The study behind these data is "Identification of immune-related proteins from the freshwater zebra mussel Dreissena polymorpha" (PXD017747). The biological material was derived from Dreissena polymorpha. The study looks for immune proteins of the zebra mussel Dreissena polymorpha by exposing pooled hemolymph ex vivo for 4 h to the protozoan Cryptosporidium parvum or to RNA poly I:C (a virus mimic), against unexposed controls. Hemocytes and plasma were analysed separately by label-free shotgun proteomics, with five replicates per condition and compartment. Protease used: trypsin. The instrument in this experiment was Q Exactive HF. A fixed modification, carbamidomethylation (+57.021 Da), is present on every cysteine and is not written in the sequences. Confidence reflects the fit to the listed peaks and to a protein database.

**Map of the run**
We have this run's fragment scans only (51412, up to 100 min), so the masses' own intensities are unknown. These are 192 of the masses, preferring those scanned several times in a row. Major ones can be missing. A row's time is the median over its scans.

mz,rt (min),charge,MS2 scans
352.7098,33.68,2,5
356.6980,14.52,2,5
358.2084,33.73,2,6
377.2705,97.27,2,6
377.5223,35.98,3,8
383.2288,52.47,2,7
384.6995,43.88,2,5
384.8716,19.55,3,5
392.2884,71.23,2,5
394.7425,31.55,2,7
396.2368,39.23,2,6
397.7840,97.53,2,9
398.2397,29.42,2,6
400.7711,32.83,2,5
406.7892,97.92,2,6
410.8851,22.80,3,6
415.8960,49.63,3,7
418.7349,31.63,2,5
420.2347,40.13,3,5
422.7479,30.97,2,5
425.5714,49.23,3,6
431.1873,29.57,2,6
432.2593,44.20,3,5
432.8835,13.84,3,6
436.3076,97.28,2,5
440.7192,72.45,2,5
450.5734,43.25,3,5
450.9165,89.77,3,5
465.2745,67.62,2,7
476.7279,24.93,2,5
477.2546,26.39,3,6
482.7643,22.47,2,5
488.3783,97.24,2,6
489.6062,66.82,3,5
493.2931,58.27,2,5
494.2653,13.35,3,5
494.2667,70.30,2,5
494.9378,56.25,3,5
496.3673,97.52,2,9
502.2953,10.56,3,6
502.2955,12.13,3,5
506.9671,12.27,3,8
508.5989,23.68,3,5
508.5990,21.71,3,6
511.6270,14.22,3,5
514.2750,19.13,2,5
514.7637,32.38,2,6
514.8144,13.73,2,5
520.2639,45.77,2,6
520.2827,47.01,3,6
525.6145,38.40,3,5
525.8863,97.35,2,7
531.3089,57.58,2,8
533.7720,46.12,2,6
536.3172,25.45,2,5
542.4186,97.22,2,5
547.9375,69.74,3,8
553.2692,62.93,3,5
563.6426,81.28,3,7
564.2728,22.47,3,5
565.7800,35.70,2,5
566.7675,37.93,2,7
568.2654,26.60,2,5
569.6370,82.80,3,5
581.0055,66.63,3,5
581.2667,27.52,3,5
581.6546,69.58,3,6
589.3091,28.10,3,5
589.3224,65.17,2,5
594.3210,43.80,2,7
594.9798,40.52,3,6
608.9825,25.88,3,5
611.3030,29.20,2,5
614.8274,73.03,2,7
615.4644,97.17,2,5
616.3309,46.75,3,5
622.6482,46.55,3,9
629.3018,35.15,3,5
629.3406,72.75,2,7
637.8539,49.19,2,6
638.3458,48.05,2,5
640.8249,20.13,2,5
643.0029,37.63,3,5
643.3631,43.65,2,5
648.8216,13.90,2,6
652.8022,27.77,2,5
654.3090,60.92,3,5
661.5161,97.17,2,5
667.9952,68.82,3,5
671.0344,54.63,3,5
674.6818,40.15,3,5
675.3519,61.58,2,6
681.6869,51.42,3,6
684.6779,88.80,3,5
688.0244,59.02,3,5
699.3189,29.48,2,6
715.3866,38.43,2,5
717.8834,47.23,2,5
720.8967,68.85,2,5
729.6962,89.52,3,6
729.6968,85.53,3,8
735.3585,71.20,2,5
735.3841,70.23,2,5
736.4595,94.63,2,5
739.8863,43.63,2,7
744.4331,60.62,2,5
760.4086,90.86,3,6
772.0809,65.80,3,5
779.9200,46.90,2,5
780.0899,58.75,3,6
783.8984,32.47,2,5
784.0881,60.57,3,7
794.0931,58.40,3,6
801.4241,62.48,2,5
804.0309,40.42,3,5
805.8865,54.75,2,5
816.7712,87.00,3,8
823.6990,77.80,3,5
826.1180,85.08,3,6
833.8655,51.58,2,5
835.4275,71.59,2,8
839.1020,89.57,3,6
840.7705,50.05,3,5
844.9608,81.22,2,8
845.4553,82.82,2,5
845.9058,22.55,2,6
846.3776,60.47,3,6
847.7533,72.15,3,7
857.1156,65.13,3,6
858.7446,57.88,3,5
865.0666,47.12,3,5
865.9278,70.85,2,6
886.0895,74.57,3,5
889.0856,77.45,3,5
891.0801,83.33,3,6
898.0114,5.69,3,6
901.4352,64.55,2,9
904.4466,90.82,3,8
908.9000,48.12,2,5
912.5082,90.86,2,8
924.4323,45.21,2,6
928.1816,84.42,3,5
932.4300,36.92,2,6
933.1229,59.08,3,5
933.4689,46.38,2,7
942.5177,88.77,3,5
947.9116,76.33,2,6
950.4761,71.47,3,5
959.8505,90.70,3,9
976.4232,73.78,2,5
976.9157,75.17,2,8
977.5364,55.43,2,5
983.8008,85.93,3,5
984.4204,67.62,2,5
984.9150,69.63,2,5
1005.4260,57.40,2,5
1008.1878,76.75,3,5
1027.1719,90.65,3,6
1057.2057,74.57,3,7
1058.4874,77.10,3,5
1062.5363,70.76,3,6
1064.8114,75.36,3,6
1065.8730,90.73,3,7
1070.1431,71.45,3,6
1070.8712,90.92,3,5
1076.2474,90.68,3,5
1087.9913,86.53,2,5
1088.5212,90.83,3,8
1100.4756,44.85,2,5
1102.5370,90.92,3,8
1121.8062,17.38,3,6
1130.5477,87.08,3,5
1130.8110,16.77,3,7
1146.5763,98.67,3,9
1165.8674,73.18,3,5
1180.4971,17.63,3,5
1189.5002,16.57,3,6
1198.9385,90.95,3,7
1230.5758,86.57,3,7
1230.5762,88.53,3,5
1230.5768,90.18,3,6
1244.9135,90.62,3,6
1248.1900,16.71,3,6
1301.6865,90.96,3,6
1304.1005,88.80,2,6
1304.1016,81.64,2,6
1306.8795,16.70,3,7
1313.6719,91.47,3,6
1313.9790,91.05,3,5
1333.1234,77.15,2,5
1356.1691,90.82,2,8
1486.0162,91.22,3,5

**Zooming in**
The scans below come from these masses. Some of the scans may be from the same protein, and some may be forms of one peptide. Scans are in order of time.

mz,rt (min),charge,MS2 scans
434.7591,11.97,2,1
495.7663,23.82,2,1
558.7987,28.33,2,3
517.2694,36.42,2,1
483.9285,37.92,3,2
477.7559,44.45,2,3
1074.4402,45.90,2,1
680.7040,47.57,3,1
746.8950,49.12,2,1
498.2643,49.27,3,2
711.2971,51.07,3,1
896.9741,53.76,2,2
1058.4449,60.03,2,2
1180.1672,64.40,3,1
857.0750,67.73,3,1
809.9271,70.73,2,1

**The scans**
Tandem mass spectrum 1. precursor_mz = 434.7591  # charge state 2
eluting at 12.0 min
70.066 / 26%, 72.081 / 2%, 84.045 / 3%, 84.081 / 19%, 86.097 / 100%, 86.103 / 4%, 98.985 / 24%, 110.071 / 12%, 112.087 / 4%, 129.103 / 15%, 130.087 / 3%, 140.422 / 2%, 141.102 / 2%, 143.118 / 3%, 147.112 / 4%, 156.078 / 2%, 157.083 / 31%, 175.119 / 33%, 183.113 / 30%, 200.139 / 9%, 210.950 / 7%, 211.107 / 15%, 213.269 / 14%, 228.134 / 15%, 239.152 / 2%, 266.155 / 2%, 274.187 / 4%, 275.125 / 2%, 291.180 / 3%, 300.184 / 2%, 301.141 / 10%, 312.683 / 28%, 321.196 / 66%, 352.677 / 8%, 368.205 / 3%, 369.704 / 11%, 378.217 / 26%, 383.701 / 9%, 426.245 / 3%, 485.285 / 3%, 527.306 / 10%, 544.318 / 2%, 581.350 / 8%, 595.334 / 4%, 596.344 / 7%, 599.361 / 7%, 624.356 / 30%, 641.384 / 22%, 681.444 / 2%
Shortlist:
  LNPNRVR 40%
Source protein: Uncharacterized protein (DPMN_118122, A0A9D4JN80), if the peptide is right
Peak assignments:
70.066 → Imm-P
72.081 → Imm-V
86.097 → Imm-L/I
112.087 → Imm-R-NH3
175.119 → y1
200.139 → a2
211.107 → b2-NH3
228.134 → b2
274.187 → y2
312.683 → y5-NH3++
321.196 → y5++
368.205 → int. PNR
369.704 → y6-NH3++
378.217 → y6++
426.245 → precursor-NH3++
527.306 → y4-NH3
595.334 → b5
624.356 → y5-NH3
641.384 → y5

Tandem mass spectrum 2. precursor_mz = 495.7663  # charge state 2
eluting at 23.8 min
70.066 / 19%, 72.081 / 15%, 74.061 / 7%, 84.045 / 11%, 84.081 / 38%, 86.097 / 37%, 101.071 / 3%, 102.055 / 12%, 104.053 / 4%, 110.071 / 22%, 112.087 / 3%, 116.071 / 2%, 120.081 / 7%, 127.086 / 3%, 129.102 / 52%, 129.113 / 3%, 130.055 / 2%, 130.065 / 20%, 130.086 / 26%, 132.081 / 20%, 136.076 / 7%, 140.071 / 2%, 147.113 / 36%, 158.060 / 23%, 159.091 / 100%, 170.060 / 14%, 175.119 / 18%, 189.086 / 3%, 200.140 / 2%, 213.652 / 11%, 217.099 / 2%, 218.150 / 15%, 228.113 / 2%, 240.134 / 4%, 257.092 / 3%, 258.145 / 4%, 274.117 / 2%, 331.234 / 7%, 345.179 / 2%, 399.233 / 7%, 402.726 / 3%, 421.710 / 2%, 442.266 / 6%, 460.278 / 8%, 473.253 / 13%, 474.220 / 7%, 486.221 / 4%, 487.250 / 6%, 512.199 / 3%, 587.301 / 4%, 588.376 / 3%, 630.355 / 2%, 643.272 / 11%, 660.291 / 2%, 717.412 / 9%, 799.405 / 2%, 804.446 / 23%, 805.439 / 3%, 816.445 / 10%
Shortlist:
  WSEKEIAK 99%
Source protein: Uncharacterized protein (DPMN_118122, A0A9D4JN80)
Peak assignments:
84.045 → Imm-E-H2O
84.081 → Imm-K-NH3
86.097 → Imm-L/I
102.055 → Imm-E
129.102 → y1-H2O
130.086 → y1-NH3
147.113 → y1
159.091 → Imm-W
200.140 → y2-H2O
218.150 → y2
240.134 → int. EK-H2O
258.145 → int. EK
274.117 → b2
331.234 → y3
345.179 → int. SEK
402.726 → y7++
442.266 → y4-H2O
460.278 → y4
474.220 → int. SEKE
487.250 → precursor-NH3++
588.376 → y5
643.272 → b5-NH3
660.291 → b5
717.412 → y6
804.446 → y7

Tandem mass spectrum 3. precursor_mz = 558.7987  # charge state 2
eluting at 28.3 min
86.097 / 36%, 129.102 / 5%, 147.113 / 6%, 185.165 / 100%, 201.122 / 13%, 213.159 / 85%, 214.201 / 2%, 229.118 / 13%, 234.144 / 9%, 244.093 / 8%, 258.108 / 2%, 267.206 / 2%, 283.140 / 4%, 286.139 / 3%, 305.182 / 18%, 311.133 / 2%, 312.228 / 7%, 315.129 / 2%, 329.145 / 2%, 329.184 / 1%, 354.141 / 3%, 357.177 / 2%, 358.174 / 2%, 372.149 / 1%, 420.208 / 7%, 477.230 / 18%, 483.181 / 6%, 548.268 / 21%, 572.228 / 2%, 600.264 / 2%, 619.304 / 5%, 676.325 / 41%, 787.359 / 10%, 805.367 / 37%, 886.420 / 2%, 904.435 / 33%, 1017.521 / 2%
Shortlist:
  VLVEGAAGDASK 99%
Source protein: Uncharacterized protein (DPMN_118122, A0A9D4JN80)
Peak assignments:
86.097 → Imm-L/I
129.102 → y1-H2O
147.113 → y1
185.165 → a2
201.122 → int. VE-CO
213.159 → b2
229.118 → int. VE
234.144 → y2
244.093 → int. AGD
258.108 → int. EGA
286.139 → int. VEG
305.182 → y3
312.228 → b3
315.129 → int. AAGD
329.145 → int. EGAA
357.177 → int. VEGA
420.208 → y4
477.230 → y5
548.268 → y6
619.304 → y7
676.325 → y8
787.359 → y9-H2O
805.367 → y9
886.420 → y10-H2O
904.435 → y10
1017.521 → y11

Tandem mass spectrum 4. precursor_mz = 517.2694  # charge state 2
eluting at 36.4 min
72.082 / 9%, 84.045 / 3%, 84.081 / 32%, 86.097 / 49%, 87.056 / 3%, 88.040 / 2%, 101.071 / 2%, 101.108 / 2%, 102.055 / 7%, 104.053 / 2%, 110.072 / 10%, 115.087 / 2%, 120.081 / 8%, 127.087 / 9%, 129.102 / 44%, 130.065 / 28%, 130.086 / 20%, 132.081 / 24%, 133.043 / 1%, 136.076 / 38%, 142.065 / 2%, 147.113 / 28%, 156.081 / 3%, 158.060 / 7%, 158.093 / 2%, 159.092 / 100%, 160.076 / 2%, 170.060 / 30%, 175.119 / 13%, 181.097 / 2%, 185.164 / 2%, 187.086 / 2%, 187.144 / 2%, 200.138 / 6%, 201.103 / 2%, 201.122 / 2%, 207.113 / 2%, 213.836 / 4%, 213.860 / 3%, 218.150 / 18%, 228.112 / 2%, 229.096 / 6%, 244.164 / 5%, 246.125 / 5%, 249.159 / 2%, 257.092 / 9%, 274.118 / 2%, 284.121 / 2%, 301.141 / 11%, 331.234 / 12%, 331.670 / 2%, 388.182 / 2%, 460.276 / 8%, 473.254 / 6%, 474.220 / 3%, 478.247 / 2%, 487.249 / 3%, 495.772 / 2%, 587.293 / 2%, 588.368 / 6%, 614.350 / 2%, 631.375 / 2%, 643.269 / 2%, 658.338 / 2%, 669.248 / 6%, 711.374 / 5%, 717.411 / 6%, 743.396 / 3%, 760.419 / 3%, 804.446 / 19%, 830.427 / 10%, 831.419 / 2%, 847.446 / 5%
Compared with scan 2, this peptide measures about 43.01 Da heavier. Shared peaks include that scan's b2, y1, y2, y3 and y4. Shifted by that mass: that scan's y5 to 631.375, y6 to 760.419, y7 to 847.446.
Shortlist:
  WSEK(+43.01)EIAK 90%
Source protein: Uncharacterized protein (DPMN_118122, A0A9D4JN80)
Peak assignments:
84.045 → Imm-E-H2O
84.081 → Imm-K-NH3
86.097 → Imm-L/I
101.108 → Imm-K
102.055 → Imm-E
129.102 → y1-H2O
130.086 → y1-NH3
147.113 → y1
159.092 → Imm-W
200.138 → y2-H2O
201.122 → y2-NH3
218.150 → y2
246.125 → a2
274.118 → b2
331.234 → y3
388.182 → int. SEK(+43.01)
460.276 → y4
614.350 → y5-NH3
631.375 → y5
743.396 → y6-NH3
760.419 → y6
830.427 → y7-NH3
847.446 → y7

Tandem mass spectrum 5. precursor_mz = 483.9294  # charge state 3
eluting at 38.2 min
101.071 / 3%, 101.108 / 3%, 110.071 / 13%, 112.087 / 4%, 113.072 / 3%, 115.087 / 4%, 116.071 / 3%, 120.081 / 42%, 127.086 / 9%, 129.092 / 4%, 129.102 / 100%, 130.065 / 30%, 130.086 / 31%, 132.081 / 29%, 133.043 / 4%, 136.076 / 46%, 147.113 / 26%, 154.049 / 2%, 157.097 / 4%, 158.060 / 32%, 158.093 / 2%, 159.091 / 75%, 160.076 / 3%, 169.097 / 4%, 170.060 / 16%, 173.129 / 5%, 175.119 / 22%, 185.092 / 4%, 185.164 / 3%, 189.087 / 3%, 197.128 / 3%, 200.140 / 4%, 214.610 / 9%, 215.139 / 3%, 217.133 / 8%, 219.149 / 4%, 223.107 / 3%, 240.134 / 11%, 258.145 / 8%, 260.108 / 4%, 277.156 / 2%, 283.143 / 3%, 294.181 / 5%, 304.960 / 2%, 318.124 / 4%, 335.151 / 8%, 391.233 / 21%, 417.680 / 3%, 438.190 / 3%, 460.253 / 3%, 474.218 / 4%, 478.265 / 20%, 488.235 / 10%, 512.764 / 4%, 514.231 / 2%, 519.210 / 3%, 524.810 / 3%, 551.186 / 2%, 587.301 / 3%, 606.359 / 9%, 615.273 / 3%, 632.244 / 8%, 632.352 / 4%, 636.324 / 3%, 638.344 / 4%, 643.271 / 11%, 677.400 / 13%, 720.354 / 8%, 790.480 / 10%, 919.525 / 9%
Against scan 2, the neutral mass is about 459.25 Da heavier. Recurring here: scan 2's y1. Shifted by that mass, divided by the ion's charge: that scan's y2 to 677.400 (y6 here), y3 to 790.480 (y7 here), y4 to 919.525 (y8 here), y7++ to 632.352 (y11++ here).
Shortlist:
  WSEKEIAKSPFK 99%
Source protein: Uncharacterized protein (DPMN_118122, A0A9D4JN80)
Peak assignments:
101.108 → Imm-K
120.081 → Imm-F
129.102 → y1-H2O
130.086 → y1-NH3
147.113 → y1
159.091 → Imm-W
277.156 → y2-NH3
294.181 → y2
391.233 → y3
460.253 → y4-H2O
474.218 → int. SEKE
478.265 → y4
514.231 → b4-NH3
606.359 → y5
632.352 → y11++
643.271 → b5-NH3
677.400 → y6
790.480 → y7
919.525 → y8

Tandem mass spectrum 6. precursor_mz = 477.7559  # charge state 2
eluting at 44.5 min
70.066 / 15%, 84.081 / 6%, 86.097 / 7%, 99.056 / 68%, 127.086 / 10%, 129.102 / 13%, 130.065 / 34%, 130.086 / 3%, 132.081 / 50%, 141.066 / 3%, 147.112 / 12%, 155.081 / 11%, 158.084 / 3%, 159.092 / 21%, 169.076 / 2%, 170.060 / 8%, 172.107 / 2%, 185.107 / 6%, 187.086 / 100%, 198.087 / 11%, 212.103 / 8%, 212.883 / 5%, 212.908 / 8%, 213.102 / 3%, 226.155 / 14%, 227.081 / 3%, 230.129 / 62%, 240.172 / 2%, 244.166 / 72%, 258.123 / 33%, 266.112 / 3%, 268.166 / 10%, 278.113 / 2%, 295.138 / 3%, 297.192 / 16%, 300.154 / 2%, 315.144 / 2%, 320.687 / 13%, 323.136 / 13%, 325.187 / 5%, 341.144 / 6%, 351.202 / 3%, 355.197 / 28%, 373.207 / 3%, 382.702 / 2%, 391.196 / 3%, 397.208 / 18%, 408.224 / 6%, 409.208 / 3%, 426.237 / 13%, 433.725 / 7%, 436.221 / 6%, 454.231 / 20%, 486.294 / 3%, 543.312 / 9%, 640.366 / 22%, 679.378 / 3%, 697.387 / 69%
Shortlist:
  AWGPGLEPK 99%
Source protein: Uncharacterized protein (DPMN_118122, A0A9D4JN80)
Peak assignments:
70.066 → Imm-P
84.081 → Imm-K-NH3
86.097 → Imm-L/I
127.086 → int. GP-CO
129.102 → y1-H2O
130.086 → y1-NH3
147.112 → y1
155.081 → int. GP
159.092 → Imm-W
212.103 → int. GPG
226.155 → y2-H2O
230.129 → a2
244.166 → y2
258.123 → b2
268.166 → int. PGL
300.154 → int. GLE
315.144 → b3
320.687 → y6++
325.187 → int. GPGL
355.197 → y3-H2O
373.207 → y3
397.208 → int. PGLE
433.725 → y8-NH3++
486.294 → y4
543.312 → y5
640.366 → y6
679.378 → y7-H2O
697.387 → y7

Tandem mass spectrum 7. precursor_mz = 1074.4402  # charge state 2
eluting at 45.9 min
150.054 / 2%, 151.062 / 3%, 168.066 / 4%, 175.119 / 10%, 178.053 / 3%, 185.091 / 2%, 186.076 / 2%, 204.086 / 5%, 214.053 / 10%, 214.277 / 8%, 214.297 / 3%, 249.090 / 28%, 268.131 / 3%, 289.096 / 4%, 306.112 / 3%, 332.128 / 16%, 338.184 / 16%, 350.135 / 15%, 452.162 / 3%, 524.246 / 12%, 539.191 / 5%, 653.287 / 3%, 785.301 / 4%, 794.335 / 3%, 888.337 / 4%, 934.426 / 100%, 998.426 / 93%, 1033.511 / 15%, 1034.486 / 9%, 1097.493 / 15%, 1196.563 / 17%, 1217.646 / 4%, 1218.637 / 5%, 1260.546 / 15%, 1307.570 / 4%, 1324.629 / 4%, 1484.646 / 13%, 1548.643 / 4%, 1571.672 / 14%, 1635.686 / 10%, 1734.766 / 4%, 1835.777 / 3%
Shortlist:
  TM(+15.99)TYSCQYVPTM(+15.99)EGEYR 99%
Source protein: Uncharacterized protein (DPMN_118122, A0A9D4JN80)
Peak assignments:
175.119 → y1
185.091 → b2-CH4SO
249.090 → b2
289.096 → int. CQ
332.128 → b3-H2O
338.184 → y2
350.135 → b3
452.162 → int. CQY
524.246 → y4
539.191 → int. YSCQ
653.287 → y5
888.337 → b7
934.426 → y8-CH4SO
998.426 → y8
1097.493 → y9
1196.563 → y10-CH4SO
1260.546 → y10
1484.646 → y12-CH4SO
1548.643 → y12
1571.672 → y13-CH4SO
1635.686 → y13

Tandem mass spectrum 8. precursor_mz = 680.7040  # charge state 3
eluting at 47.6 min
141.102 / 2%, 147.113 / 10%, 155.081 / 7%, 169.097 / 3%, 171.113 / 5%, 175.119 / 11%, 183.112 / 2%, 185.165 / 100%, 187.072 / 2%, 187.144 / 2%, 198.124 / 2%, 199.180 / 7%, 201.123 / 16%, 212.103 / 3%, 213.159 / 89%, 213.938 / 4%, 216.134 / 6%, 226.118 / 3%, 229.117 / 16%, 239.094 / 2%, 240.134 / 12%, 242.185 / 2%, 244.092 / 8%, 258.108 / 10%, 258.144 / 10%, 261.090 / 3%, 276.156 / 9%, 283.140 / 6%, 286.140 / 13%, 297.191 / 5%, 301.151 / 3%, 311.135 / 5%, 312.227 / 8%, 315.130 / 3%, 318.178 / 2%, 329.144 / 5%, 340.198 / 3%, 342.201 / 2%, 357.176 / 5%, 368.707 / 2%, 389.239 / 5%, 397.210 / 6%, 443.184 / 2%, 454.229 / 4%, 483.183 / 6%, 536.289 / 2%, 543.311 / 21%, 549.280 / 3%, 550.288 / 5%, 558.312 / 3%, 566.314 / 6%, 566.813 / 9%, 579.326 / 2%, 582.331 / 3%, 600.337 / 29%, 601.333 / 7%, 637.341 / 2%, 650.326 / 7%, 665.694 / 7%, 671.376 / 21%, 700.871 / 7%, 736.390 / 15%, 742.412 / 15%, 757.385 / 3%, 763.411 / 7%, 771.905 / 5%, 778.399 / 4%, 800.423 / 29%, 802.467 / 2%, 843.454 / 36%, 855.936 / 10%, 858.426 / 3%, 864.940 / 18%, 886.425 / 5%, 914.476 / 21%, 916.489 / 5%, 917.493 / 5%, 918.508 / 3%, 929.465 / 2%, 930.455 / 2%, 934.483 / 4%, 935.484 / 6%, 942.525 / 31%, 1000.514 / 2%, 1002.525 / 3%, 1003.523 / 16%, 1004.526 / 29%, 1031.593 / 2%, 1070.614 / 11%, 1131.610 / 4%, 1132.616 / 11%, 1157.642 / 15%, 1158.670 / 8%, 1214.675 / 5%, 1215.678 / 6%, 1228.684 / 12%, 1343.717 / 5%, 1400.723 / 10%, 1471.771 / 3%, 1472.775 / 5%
Compared with scan 3, the neutral mass is about 923.51 Da heavier. The peaks in common include that scan's b2, b3 and y1. Moved by the same mass: scan 3's y2 to 1157.642 (y12 here), y3 to 1228.684 (y13 here), y4 to 1343.717 (y14 here), y5 to 1400.723 (y15 here), y6 to 1471.771 (y16 here).
Shortlist:
  VLVEGAAGDASKVTAAGPGLEK 99%
Source protein: Uncharacterized protein (DPMN_118122, A0A9D4JN80)
Peak assignments:
147.113 → y1
155.081 → int. GP
171.113 → int. GL
183.112 → int. VT-H2O
185.165 → a2
187.072 → int. EG
198.124 → int. SK-H2O
201.123 → int. VT
212.103 → int. GPG
213.159 → b2
216.134 → int. SK
226.118 → int. AGP
229.117 → int. VE
244.092 → int. AGD
258.108 → int. EGA
258.144 → y2-H2O
276.156 → y2
283.140 → int. AGPG
286.140 → int. VEG
301.151 → int. TAAG
312.227 → b3
315.130 → int. AAGD
329.144 → int. EGAA
342.201 → int. LVE
357.176 → int. VEGA
389.239 → y3
397.210 → int. PGLE
543.311 → y5
579.326 → y12++
582.331 → y6-H2O
600.337 → y6
671.376 → y7
700.871 → y15++
736.390 → y16++
742.412 → y8
771.905 → y17++
800.423 → y18++
843.454 → y9
855.936 → y19-H2O++
864.940 → y19++
914.476 → y20++
942.525 → y10
1070.614 → y11
1157.642 → y12
1228.684 → y13
1343.717 → y14
1400.723 → y15
1471.771 → y16

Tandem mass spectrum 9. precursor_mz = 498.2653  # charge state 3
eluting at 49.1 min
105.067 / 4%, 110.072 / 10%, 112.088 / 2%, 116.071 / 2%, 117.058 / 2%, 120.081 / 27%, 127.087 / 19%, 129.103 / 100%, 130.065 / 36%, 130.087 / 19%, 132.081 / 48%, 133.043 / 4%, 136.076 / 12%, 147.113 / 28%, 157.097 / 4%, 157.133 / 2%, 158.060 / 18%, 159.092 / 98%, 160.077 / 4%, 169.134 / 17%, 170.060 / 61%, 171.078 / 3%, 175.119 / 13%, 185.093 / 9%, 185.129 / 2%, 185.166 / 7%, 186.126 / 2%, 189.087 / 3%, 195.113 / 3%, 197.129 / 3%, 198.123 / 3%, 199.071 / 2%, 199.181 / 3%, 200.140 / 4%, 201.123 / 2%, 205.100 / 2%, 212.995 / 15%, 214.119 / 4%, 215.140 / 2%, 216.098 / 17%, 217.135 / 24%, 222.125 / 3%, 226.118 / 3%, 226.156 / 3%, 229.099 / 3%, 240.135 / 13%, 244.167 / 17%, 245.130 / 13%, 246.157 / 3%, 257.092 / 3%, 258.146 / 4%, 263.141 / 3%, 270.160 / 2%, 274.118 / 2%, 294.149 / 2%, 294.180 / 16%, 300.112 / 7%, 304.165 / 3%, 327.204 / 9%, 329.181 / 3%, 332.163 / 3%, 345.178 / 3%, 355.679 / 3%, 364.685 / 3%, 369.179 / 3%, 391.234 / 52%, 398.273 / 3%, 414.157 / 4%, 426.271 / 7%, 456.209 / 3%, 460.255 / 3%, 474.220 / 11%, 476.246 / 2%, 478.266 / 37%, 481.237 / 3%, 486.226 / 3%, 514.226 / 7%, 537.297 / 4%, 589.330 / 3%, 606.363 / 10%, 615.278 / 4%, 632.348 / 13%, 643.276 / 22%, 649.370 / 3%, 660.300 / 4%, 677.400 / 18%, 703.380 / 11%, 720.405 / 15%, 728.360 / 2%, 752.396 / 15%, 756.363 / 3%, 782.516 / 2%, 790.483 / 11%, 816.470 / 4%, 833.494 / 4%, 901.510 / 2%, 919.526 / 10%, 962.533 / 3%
Compared with scan 5, the neutral mass is about 43.01 Da heavier. Shared peaks include scan 5's y1, y2, y3 and y4. Shifted by that mass: that scan's y5 to 649.370, y6 to 720.405, y7 to 833.494, y8 to 962.533.
Shortlist:
  WSEKEIAK(+43.01)SPFK 85%
Source protein: Uncharacterized protein (DPMN_118122, A0A9D4JN80)
Peak assignments:
120.081 → Imm-F
129.103 → y1-H2O
130.087 → y1-NH3
147.113 → y1
159.092 → Imm-W
274.118 → b2
294.180 → y2
332.163 → int. SPF
345.178 → int. SEK
391.234 → y3
460.255 → y4-H2O
474.220 → int. SEKE
478.266 → y4
514.226 → b4-NH3
643.276 → b5-NH3
649.370 → y5
660.300 → b5
703.380 → y6-NH3
720.405 → y6
756.363 → b6-NH3
816.470 → y7-NH3
833.494 → y7
962.533 → y8

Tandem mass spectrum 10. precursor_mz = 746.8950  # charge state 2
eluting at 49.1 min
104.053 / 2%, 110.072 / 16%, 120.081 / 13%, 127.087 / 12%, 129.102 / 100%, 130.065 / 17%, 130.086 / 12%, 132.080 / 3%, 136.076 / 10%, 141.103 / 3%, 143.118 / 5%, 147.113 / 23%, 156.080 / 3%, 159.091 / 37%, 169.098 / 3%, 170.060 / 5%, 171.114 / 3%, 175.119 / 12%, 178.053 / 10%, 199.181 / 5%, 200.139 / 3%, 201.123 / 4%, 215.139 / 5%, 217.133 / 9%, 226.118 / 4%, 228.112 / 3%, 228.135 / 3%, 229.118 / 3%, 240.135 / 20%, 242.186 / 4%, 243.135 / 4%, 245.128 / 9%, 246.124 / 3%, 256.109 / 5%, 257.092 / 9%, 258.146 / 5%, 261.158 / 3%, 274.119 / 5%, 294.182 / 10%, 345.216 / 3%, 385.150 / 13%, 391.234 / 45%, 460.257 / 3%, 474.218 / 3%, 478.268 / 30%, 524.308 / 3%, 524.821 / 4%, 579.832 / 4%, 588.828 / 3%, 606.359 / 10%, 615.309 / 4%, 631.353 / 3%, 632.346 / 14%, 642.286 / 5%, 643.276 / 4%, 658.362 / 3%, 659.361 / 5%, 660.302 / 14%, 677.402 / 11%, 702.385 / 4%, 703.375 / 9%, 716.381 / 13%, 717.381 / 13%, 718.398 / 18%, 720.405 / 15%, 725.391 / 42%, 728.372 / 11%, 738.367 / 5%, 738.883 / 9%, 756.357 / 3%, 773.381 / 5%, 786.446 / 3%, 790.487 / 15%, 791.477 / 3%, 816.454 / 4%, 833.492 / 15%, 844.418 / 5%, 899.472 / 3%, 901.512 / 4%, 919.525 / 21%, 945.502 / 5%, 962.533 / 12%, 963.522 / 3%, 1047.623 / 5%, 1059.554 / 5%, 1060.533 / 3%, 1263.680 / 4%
The same neutral mass as scan 9, in a different charge state and at about the same time. Shared peaks include scan 9's b5, y1, y2, y3, y4, y6, y7 and y8.
Shortlist:
  WSEKEIAK(+43.01)SPFK 90%
Source protein: Uncharacterized protein (DPMN_118122, A0A9D4JN80)
Peak assignments:
120.081 → Imm-F
129.102 → y1-H2O
130.086 → y1-NH3
147.113 → y1
159.091 → Imm-W
246.124 → a2
256.109 → b2-H2O
274.119 → b2
294.182 → y2
385.150 → b3-H2O
391.234 → y3
460.257 → y4-H2O
474.218 → int. SEKE
478.268 → y4
631.353 → y5-H2O
632.346 → y5-NH3
642.286 → b5-H2O
643.276 → b5-NH3
660.302 → b5
702.385 → y6-H2O
703.375 → y6-NH3
720.405 → y6
756.357 → b6-NH3
773.381 → b6
816.454 → y7-NH3
833.492 → y7
844.418 → b7
945.502 → y8-NH3
962.533 → y8

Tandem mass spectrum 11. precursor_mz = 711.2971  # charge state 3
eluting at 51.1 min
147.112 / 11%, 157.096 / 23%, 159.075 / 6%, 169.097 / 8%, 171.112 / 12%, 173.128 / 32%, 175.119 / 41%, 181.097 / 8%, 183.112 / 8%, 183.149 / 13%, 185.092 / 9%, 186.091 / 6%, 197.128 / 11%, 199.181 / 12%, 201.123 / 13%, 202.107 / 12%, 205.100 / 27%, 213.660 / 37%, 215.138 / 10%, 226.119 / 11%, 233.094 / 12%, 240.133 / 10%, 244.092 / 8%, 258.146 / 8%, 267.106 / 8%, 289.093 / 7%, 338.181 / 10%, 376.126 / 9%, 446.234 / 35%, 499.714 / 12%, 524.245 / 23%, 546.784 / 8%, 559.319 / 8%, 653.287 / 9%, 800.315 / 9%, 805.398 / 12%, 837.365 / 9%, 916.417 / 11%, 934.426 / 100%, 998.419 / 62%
Relative to scan 7, this peptide measures about 16.00 Da lighter. Shared peaks include scan 7's y1, y2, y4, y5 and y8. Moved by the same mass: that scan's b2 to 233.094.
Shortlist:
  TMTYSCQYVPTM(+15.99)EGEYR 90%
Source protein: Uncharacterized protein (DPMN_118122, A0A9D4JN80)
Peak assignments:
175.119 → y1
205.100 → a2
233.094 → b2
338.181 → y2
376.126 → int. SCQ
499.714 → y8++
524.245 → y4
653.287 → y5
800.315 → y6
837.365 → y7-CH4SO
934.426 → y8-CH4SO
998.419 → y8

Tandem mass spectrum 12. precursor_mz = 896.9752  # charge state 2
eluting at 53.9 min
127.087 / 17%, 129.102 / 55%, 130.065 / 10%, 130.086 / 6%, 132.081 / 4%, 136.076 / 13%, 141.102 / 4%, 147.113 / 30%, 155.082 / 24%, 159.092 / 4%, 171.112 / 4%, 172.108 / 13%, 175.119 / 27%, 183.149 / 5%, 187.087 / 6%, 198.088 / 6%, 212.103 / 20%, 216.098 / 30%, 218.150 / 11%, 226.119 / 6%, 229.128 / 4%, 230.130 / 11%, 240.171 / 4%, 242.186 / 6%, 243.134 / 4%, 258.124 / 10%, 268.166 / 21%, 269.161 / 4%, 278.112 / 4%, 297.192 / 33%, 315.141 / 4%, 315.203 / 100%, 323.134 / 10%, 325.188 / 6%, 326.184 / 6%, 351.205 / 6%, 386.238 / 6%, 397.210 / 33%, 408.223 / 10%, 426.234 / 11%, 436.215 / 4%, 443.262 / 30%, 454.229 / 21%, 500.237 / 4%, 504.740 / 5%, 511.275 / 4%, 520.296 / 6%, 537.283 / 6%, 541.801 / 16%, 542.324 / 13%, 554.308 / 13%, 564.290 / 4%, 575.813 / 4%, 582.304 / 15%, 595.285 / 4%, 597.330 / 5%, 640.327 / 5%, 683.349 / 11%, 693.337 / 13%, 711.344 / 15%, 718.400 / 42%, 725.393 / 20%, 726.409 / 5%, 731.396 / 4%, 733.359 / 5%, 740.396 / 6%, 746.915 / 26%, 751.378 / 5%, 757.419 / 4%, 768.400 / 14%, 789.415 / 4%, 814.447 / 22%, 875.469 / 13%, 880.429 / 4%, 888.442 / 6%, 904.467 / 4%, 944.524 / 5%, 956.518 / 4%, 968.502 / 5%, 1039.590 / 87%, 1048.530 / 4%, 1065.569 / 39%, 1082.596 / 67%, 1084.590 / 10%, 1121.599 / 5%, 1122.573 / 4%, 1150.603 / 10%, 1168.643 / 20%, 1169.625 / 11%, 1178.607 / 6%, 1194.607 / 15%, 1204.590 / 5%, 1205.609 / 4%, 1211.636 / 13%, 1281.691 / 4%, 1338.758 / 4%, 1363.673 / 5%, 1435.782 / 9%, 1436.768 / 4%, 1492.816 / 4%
Shortlist: none found

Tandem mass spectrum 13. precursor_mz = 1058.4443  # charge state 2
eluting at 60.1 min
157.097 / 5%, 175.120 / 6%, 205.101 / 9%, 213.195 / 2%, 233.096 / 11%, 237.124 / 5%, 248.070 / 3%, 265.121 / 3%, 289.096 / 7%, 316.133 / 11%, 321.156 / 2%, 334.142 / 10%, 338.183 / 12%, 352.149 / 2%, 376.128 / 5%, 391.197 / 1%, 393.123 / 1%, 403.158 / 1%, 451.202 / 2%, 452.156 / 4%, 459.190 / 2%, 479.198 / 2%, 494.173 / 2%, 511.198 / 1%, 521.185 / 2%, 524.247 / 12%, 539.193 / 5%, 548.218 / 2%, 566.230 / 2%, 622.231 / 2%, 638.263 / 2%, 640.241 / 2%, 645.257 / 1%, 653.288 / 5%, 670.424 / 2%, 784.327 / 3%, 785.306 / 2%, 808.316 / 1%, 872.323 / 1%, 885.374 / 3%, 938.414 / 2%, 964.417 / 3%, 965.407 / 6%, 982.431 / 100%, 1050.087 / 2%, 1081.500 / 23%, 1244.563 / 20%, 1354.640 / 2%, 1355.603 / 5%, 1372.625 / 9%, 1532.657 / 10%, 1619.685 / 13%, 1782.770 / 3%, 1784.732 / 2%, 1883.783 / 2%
Against scan 11, the neutral mass is about 16.00 Da lighter. Shared peaks include that scan's b2, y1, y2, y4 and y5. Moved by the same mass: that scan's y6 to 784.327, y8 to 982.431.
Shortlist:
  TMTYSCQYVPTMEGEYR 99%
Source protein: Uncharacterized protein (DPMN_118122, A0A9D4JN80)
Peak assignments:
175.120 → y1
205.101 → a2
233.096 → b2
237.124 → int. TY-CO
248.070 → int. SC
265.121 → int. TY
289.096 → int. CQ
316.133 → b3-H2O
321.156 → y2-NH3
334.142 → b3
338.183 → y2
352.149 → int. TYS
376.128 → int. SCQ
391.197 → int. QYV
459.190 → int. PTME
479.198 → b4-H2O
524.247 → y4
539.193 → int. YSCQ
566.230 → b5-H2O
645.257 → int. PTMEGE
653.288 → y5
784.327 → y6
872.323 → b7
885.374 → y7
964.417 → y8-H2O
965.407 → y8-NH3
982.431 → y8
1081.500 → y9
1244.563 → y10
1355.603 → y11-NH3
1372.625 → y11
1532.657 → y12
1619.685 → y13
1782.770 → y14
1883.783 → y15

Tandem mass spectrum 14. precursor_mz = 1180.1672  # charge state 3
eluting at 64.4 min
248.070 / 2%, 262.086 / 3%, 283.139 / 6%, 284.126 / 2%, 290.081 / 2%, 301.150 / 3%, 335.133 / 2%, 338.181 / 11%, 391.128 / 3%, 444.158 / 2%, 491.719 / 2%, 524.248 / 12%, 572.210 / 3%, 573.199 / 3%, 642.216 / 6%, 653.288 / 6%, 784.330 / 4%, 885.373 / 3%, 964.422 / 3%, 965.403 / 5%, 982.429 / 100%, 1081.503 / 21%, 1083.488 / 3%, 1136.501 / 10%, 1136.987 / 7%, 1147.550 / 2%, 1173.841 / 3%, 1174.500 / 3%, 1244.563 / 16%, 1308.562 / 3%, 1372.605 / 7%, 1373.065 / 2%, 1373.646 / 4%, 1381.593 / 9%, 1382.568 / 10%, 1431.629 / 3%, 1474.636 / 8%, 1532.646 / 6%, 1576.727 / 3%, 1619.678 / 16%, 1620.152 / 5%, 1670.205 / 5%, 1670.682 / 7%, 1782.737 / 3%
Shortlist:
  QATCESVFNNDRTMTYSCQYVPTMEGEYR via the M+1 peak 98%
Source protein: Uncharacterized protein (DPMN_118122, A0A9D4JN80)
Peak assignments:
248.070 → int. SC
262.086 → int. TC
283.139 → b3-H2O
284.126 → b3-NH3
290.081 → int. CE
301.150 → b3
338.181 → y2
391.128 → int. TCE
444.158 → b4-NH3
491.719 → y8++
524.248 → y4
572.210 → b5-H2O
573.199 → b5-NH3
653.288 → y5
784.330 → y6
885.373 → y7
964.422 → y8-H2O
965.403 → y8-NH3
982.429 → y8
1081.503 → y9
1136.501 → y18++
1173.841 → precursor-H2O+++
1244.563 → y10
1372.605 → y11
1373.065 → y22-NH3++
1381.593 → y22++
1474.636 → y24++
1532.646 → y12
1619.678 → y13
1782.737 → y14

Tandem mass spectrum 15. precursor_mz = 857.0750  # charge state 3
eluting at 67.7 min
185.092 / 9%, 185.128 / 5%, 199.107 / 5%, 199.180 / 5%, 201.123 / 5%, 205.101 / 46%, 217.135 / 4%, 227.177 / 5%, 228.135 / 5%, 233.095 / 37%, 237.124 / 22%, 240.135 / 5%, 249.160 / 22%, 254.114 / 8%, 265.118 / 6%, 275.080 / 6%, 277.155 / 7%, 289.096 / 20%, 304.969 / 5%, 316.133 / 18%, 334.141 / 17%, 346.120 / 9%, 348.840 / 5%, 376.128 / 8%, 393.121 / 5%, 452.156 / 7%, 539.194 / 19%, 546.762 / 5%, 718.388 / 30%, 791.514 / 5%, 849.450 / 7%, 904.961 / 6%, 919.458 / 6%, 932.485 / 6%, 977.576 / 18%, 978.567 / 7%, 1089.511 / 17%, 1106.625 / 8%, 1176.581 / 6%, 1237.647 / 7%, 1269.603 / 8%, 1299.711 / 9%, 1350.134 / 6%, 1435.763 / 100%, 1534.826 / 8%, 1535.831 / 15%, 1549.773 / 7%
Against scan 13, this peptide measures about 453.33 Da heavier. Shared peaks include that scan's b2 and b3. Moved by the same mass: that scan's y2 to 791.514 (y6 here), y4 to 977.576 (y8 here), y5 to 1106.625 (y9 here), y6 to 1237.647 (y10 here), y8 to 1435.763 (y12 here).
Shortlist:
  TMTYSCQYVPTMEGEYRVIIK 90%
Source protein: Uncharacterized protein (DPMN_118122, A0A9D4JN80)
Peak assignments:
199.107 → int. PT
199.180 → int. II-CO
205.101 → a2
227.177 → int. II
233.095 → b2
237.124 → int. TY-CO
265.118 → int. TY
289.096 → int. CQ
316.133 → b3-H2O
334.141 → b3
376.128 → int. SCQ
452.156 → int. CQY
539.194 → int. YSCQ
718.388 → y12++
791.514 → y6
849.450 → y14++
904.961 → y15-NH3++
977.576 → y8
1106.625 → y9
1237.647 → y10
1435.763 → y12
1534.826 → y13

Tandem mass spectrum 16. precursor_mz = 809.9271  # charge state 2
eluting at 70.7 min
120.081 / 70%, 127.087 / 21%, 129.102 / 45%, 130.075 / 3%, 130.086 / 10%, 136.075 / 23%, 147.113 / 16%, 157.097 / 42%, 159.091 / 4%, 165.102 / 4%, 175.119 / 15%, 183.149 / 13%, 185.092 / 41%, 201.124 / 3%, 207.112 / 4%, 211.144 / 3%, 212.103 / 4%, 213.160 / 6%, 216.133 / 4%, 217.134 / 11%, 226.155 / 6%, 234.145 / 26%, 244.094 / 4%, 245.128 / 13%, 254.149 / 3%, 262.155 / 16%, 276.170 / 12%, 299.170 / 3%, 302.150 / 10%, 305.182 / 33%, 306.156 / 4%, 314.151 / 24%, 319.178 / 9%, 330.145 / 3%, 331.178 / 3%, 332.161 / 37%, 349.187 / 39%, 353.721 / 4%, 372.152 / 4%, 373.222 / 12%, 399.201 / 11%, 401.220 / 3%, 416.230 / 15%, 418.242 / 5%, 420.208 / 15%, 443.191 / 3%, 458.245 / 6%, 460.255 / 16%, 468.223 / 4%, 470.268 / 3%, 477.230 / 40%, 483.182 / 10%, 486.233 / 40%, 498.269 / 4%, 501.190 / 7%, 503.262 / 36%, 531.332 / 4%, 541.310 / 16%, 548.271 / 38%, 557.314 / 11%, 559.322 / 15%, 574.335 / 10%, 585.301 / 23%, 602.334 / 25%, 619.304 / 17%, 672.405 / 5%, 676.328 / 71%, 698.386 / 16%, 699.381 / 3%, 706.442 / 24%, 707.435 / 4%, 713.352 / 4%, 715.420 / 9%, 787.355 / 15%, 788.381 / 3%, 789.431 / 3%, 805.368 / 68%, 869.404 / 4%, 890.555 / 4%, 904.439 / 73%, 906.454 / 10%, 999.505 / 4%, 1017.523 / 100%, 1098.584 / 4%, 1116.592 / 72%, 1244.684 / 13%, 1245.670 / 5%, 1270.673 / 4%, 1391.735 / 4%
Compared with scan 3, this peptide measures about 502.26 Da heavier. The peaks in common include that scan's y4, y5, y6, y7, y8, y9, y10 and y11. Moved by the same mass: scan 3's b2 to 715.420 (b6 here).
Shortlist:
  SPFK(+43.01)VLVEGAAGDASK 90%
Source protein: Uncharacterized protein (DPMN_118122, A0A9D4JN80)
Peak assignments:
120.081 → Imm-F
129.102 → y1-H2O
130.086 → y1-NH3
147.113 → y1
157.097 → a2
185.092 → b2
213.160 → int. VL
216.133 → y2-H2O
217.134 → int. PF-CO
234.145 → y2
244.094 → int. AGD
245.128 → int. PF
305.182 → y3
314.151 → b3-H2O
319.178 → int. FK(+43.01)
332.161 → b3
416.230 → int. PFK(+43.01)
420.208 → y4
477.230 → y5
486.233 → b4-NH3
503.262 → b4
531.332 → int. FK(+43.01)VL
548.271 → y6
574.335 → a5
585.301 → b5-NH3
602.334 → b5
619.304 → y7
676.328 → y8
698.386 → b6-NH3
715.420 → b6
787.355 → y9-H2O
805.368 → y9
904.439 → y10
999.505 → y11-H2O
1017.523 → y11
1098.584 → y12-H2O
1116.592 → y12
1270.673 → y13-NH3

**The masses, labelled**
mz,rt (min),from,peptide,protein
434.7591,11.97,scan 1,LNPNRVR (only a guess),"Uncharacterized protein (A0A9D4JN80), if the peptide is right"
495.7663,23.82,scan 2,WSEKEIAK,Uncharacterized protein (A0A9D4JN80)
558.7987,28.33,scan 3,VLVEGAAGDASK,Uncharacterized protein (A0A9D4JN80)
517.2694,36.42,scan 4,WSEK(+43.01)EIAK,Uncharacterized protein (A0A9D4JN80)
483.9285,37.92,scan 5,WSEKEIAKSPFK,Uncharacterized protein (A0A9D4JN80)
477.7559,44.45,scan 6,AWGPGLEPK,Uncharacterized protein (A0A9D4JN80)
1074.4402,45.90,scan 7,TM(+15.99)TYSCQYVPTM(+15.99)EGEYR,Uncharacterized protein (A0A9D4JN80)
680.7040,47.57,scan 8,VLVEGAAGDASKVTAAGPGLEK,Uncharacterized protein (A0A9D4JN80)
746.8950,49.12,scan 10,WSEKEIAK(+43.01)SPFK,Uncharacterized protein (A0A9D4JN80)
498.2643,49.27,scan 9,WSEKEIAK(+43.01)SPFK,Uncharacterized protein (A0A9D4JN80)
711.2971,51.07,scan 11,TMTYSCQYVPTM(+15.99)EGEYR,Uncharacterized protein (A0A9D4JN80)
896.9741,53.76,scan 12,unknown,-
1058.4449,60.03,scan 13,TMTYSCQYVPTMEGEYR,Uncharacterized protein (A0A9D4JN80)
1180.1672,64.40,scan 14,QATCESVFNNDRTMTYSCQYVPTMEGEYR via the M+1 peak,Uncharacterized protein (A0A9D4JN80)
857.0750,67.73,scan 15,TMTYSCQYVPTMEGEYRVIIK,Uncharacterized protein (A0A9D4JN80)
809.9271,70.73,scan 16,SPFK(+43.01)VLVEGAAGDASK,Uncharacterized protein (A0A9D4JN80)

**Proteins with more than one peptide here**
- Scans 2, 3, 4, 5, 6, 7, 8, 9, 10, 11, 13, 14, 15 and 16: 9 peptides of Uncharacterized protein (DPMN_118122, A0A9D4JN80). These scans cover residues 59-67 and 100-166 of its 3838 residues. Scan 1 may belong here too.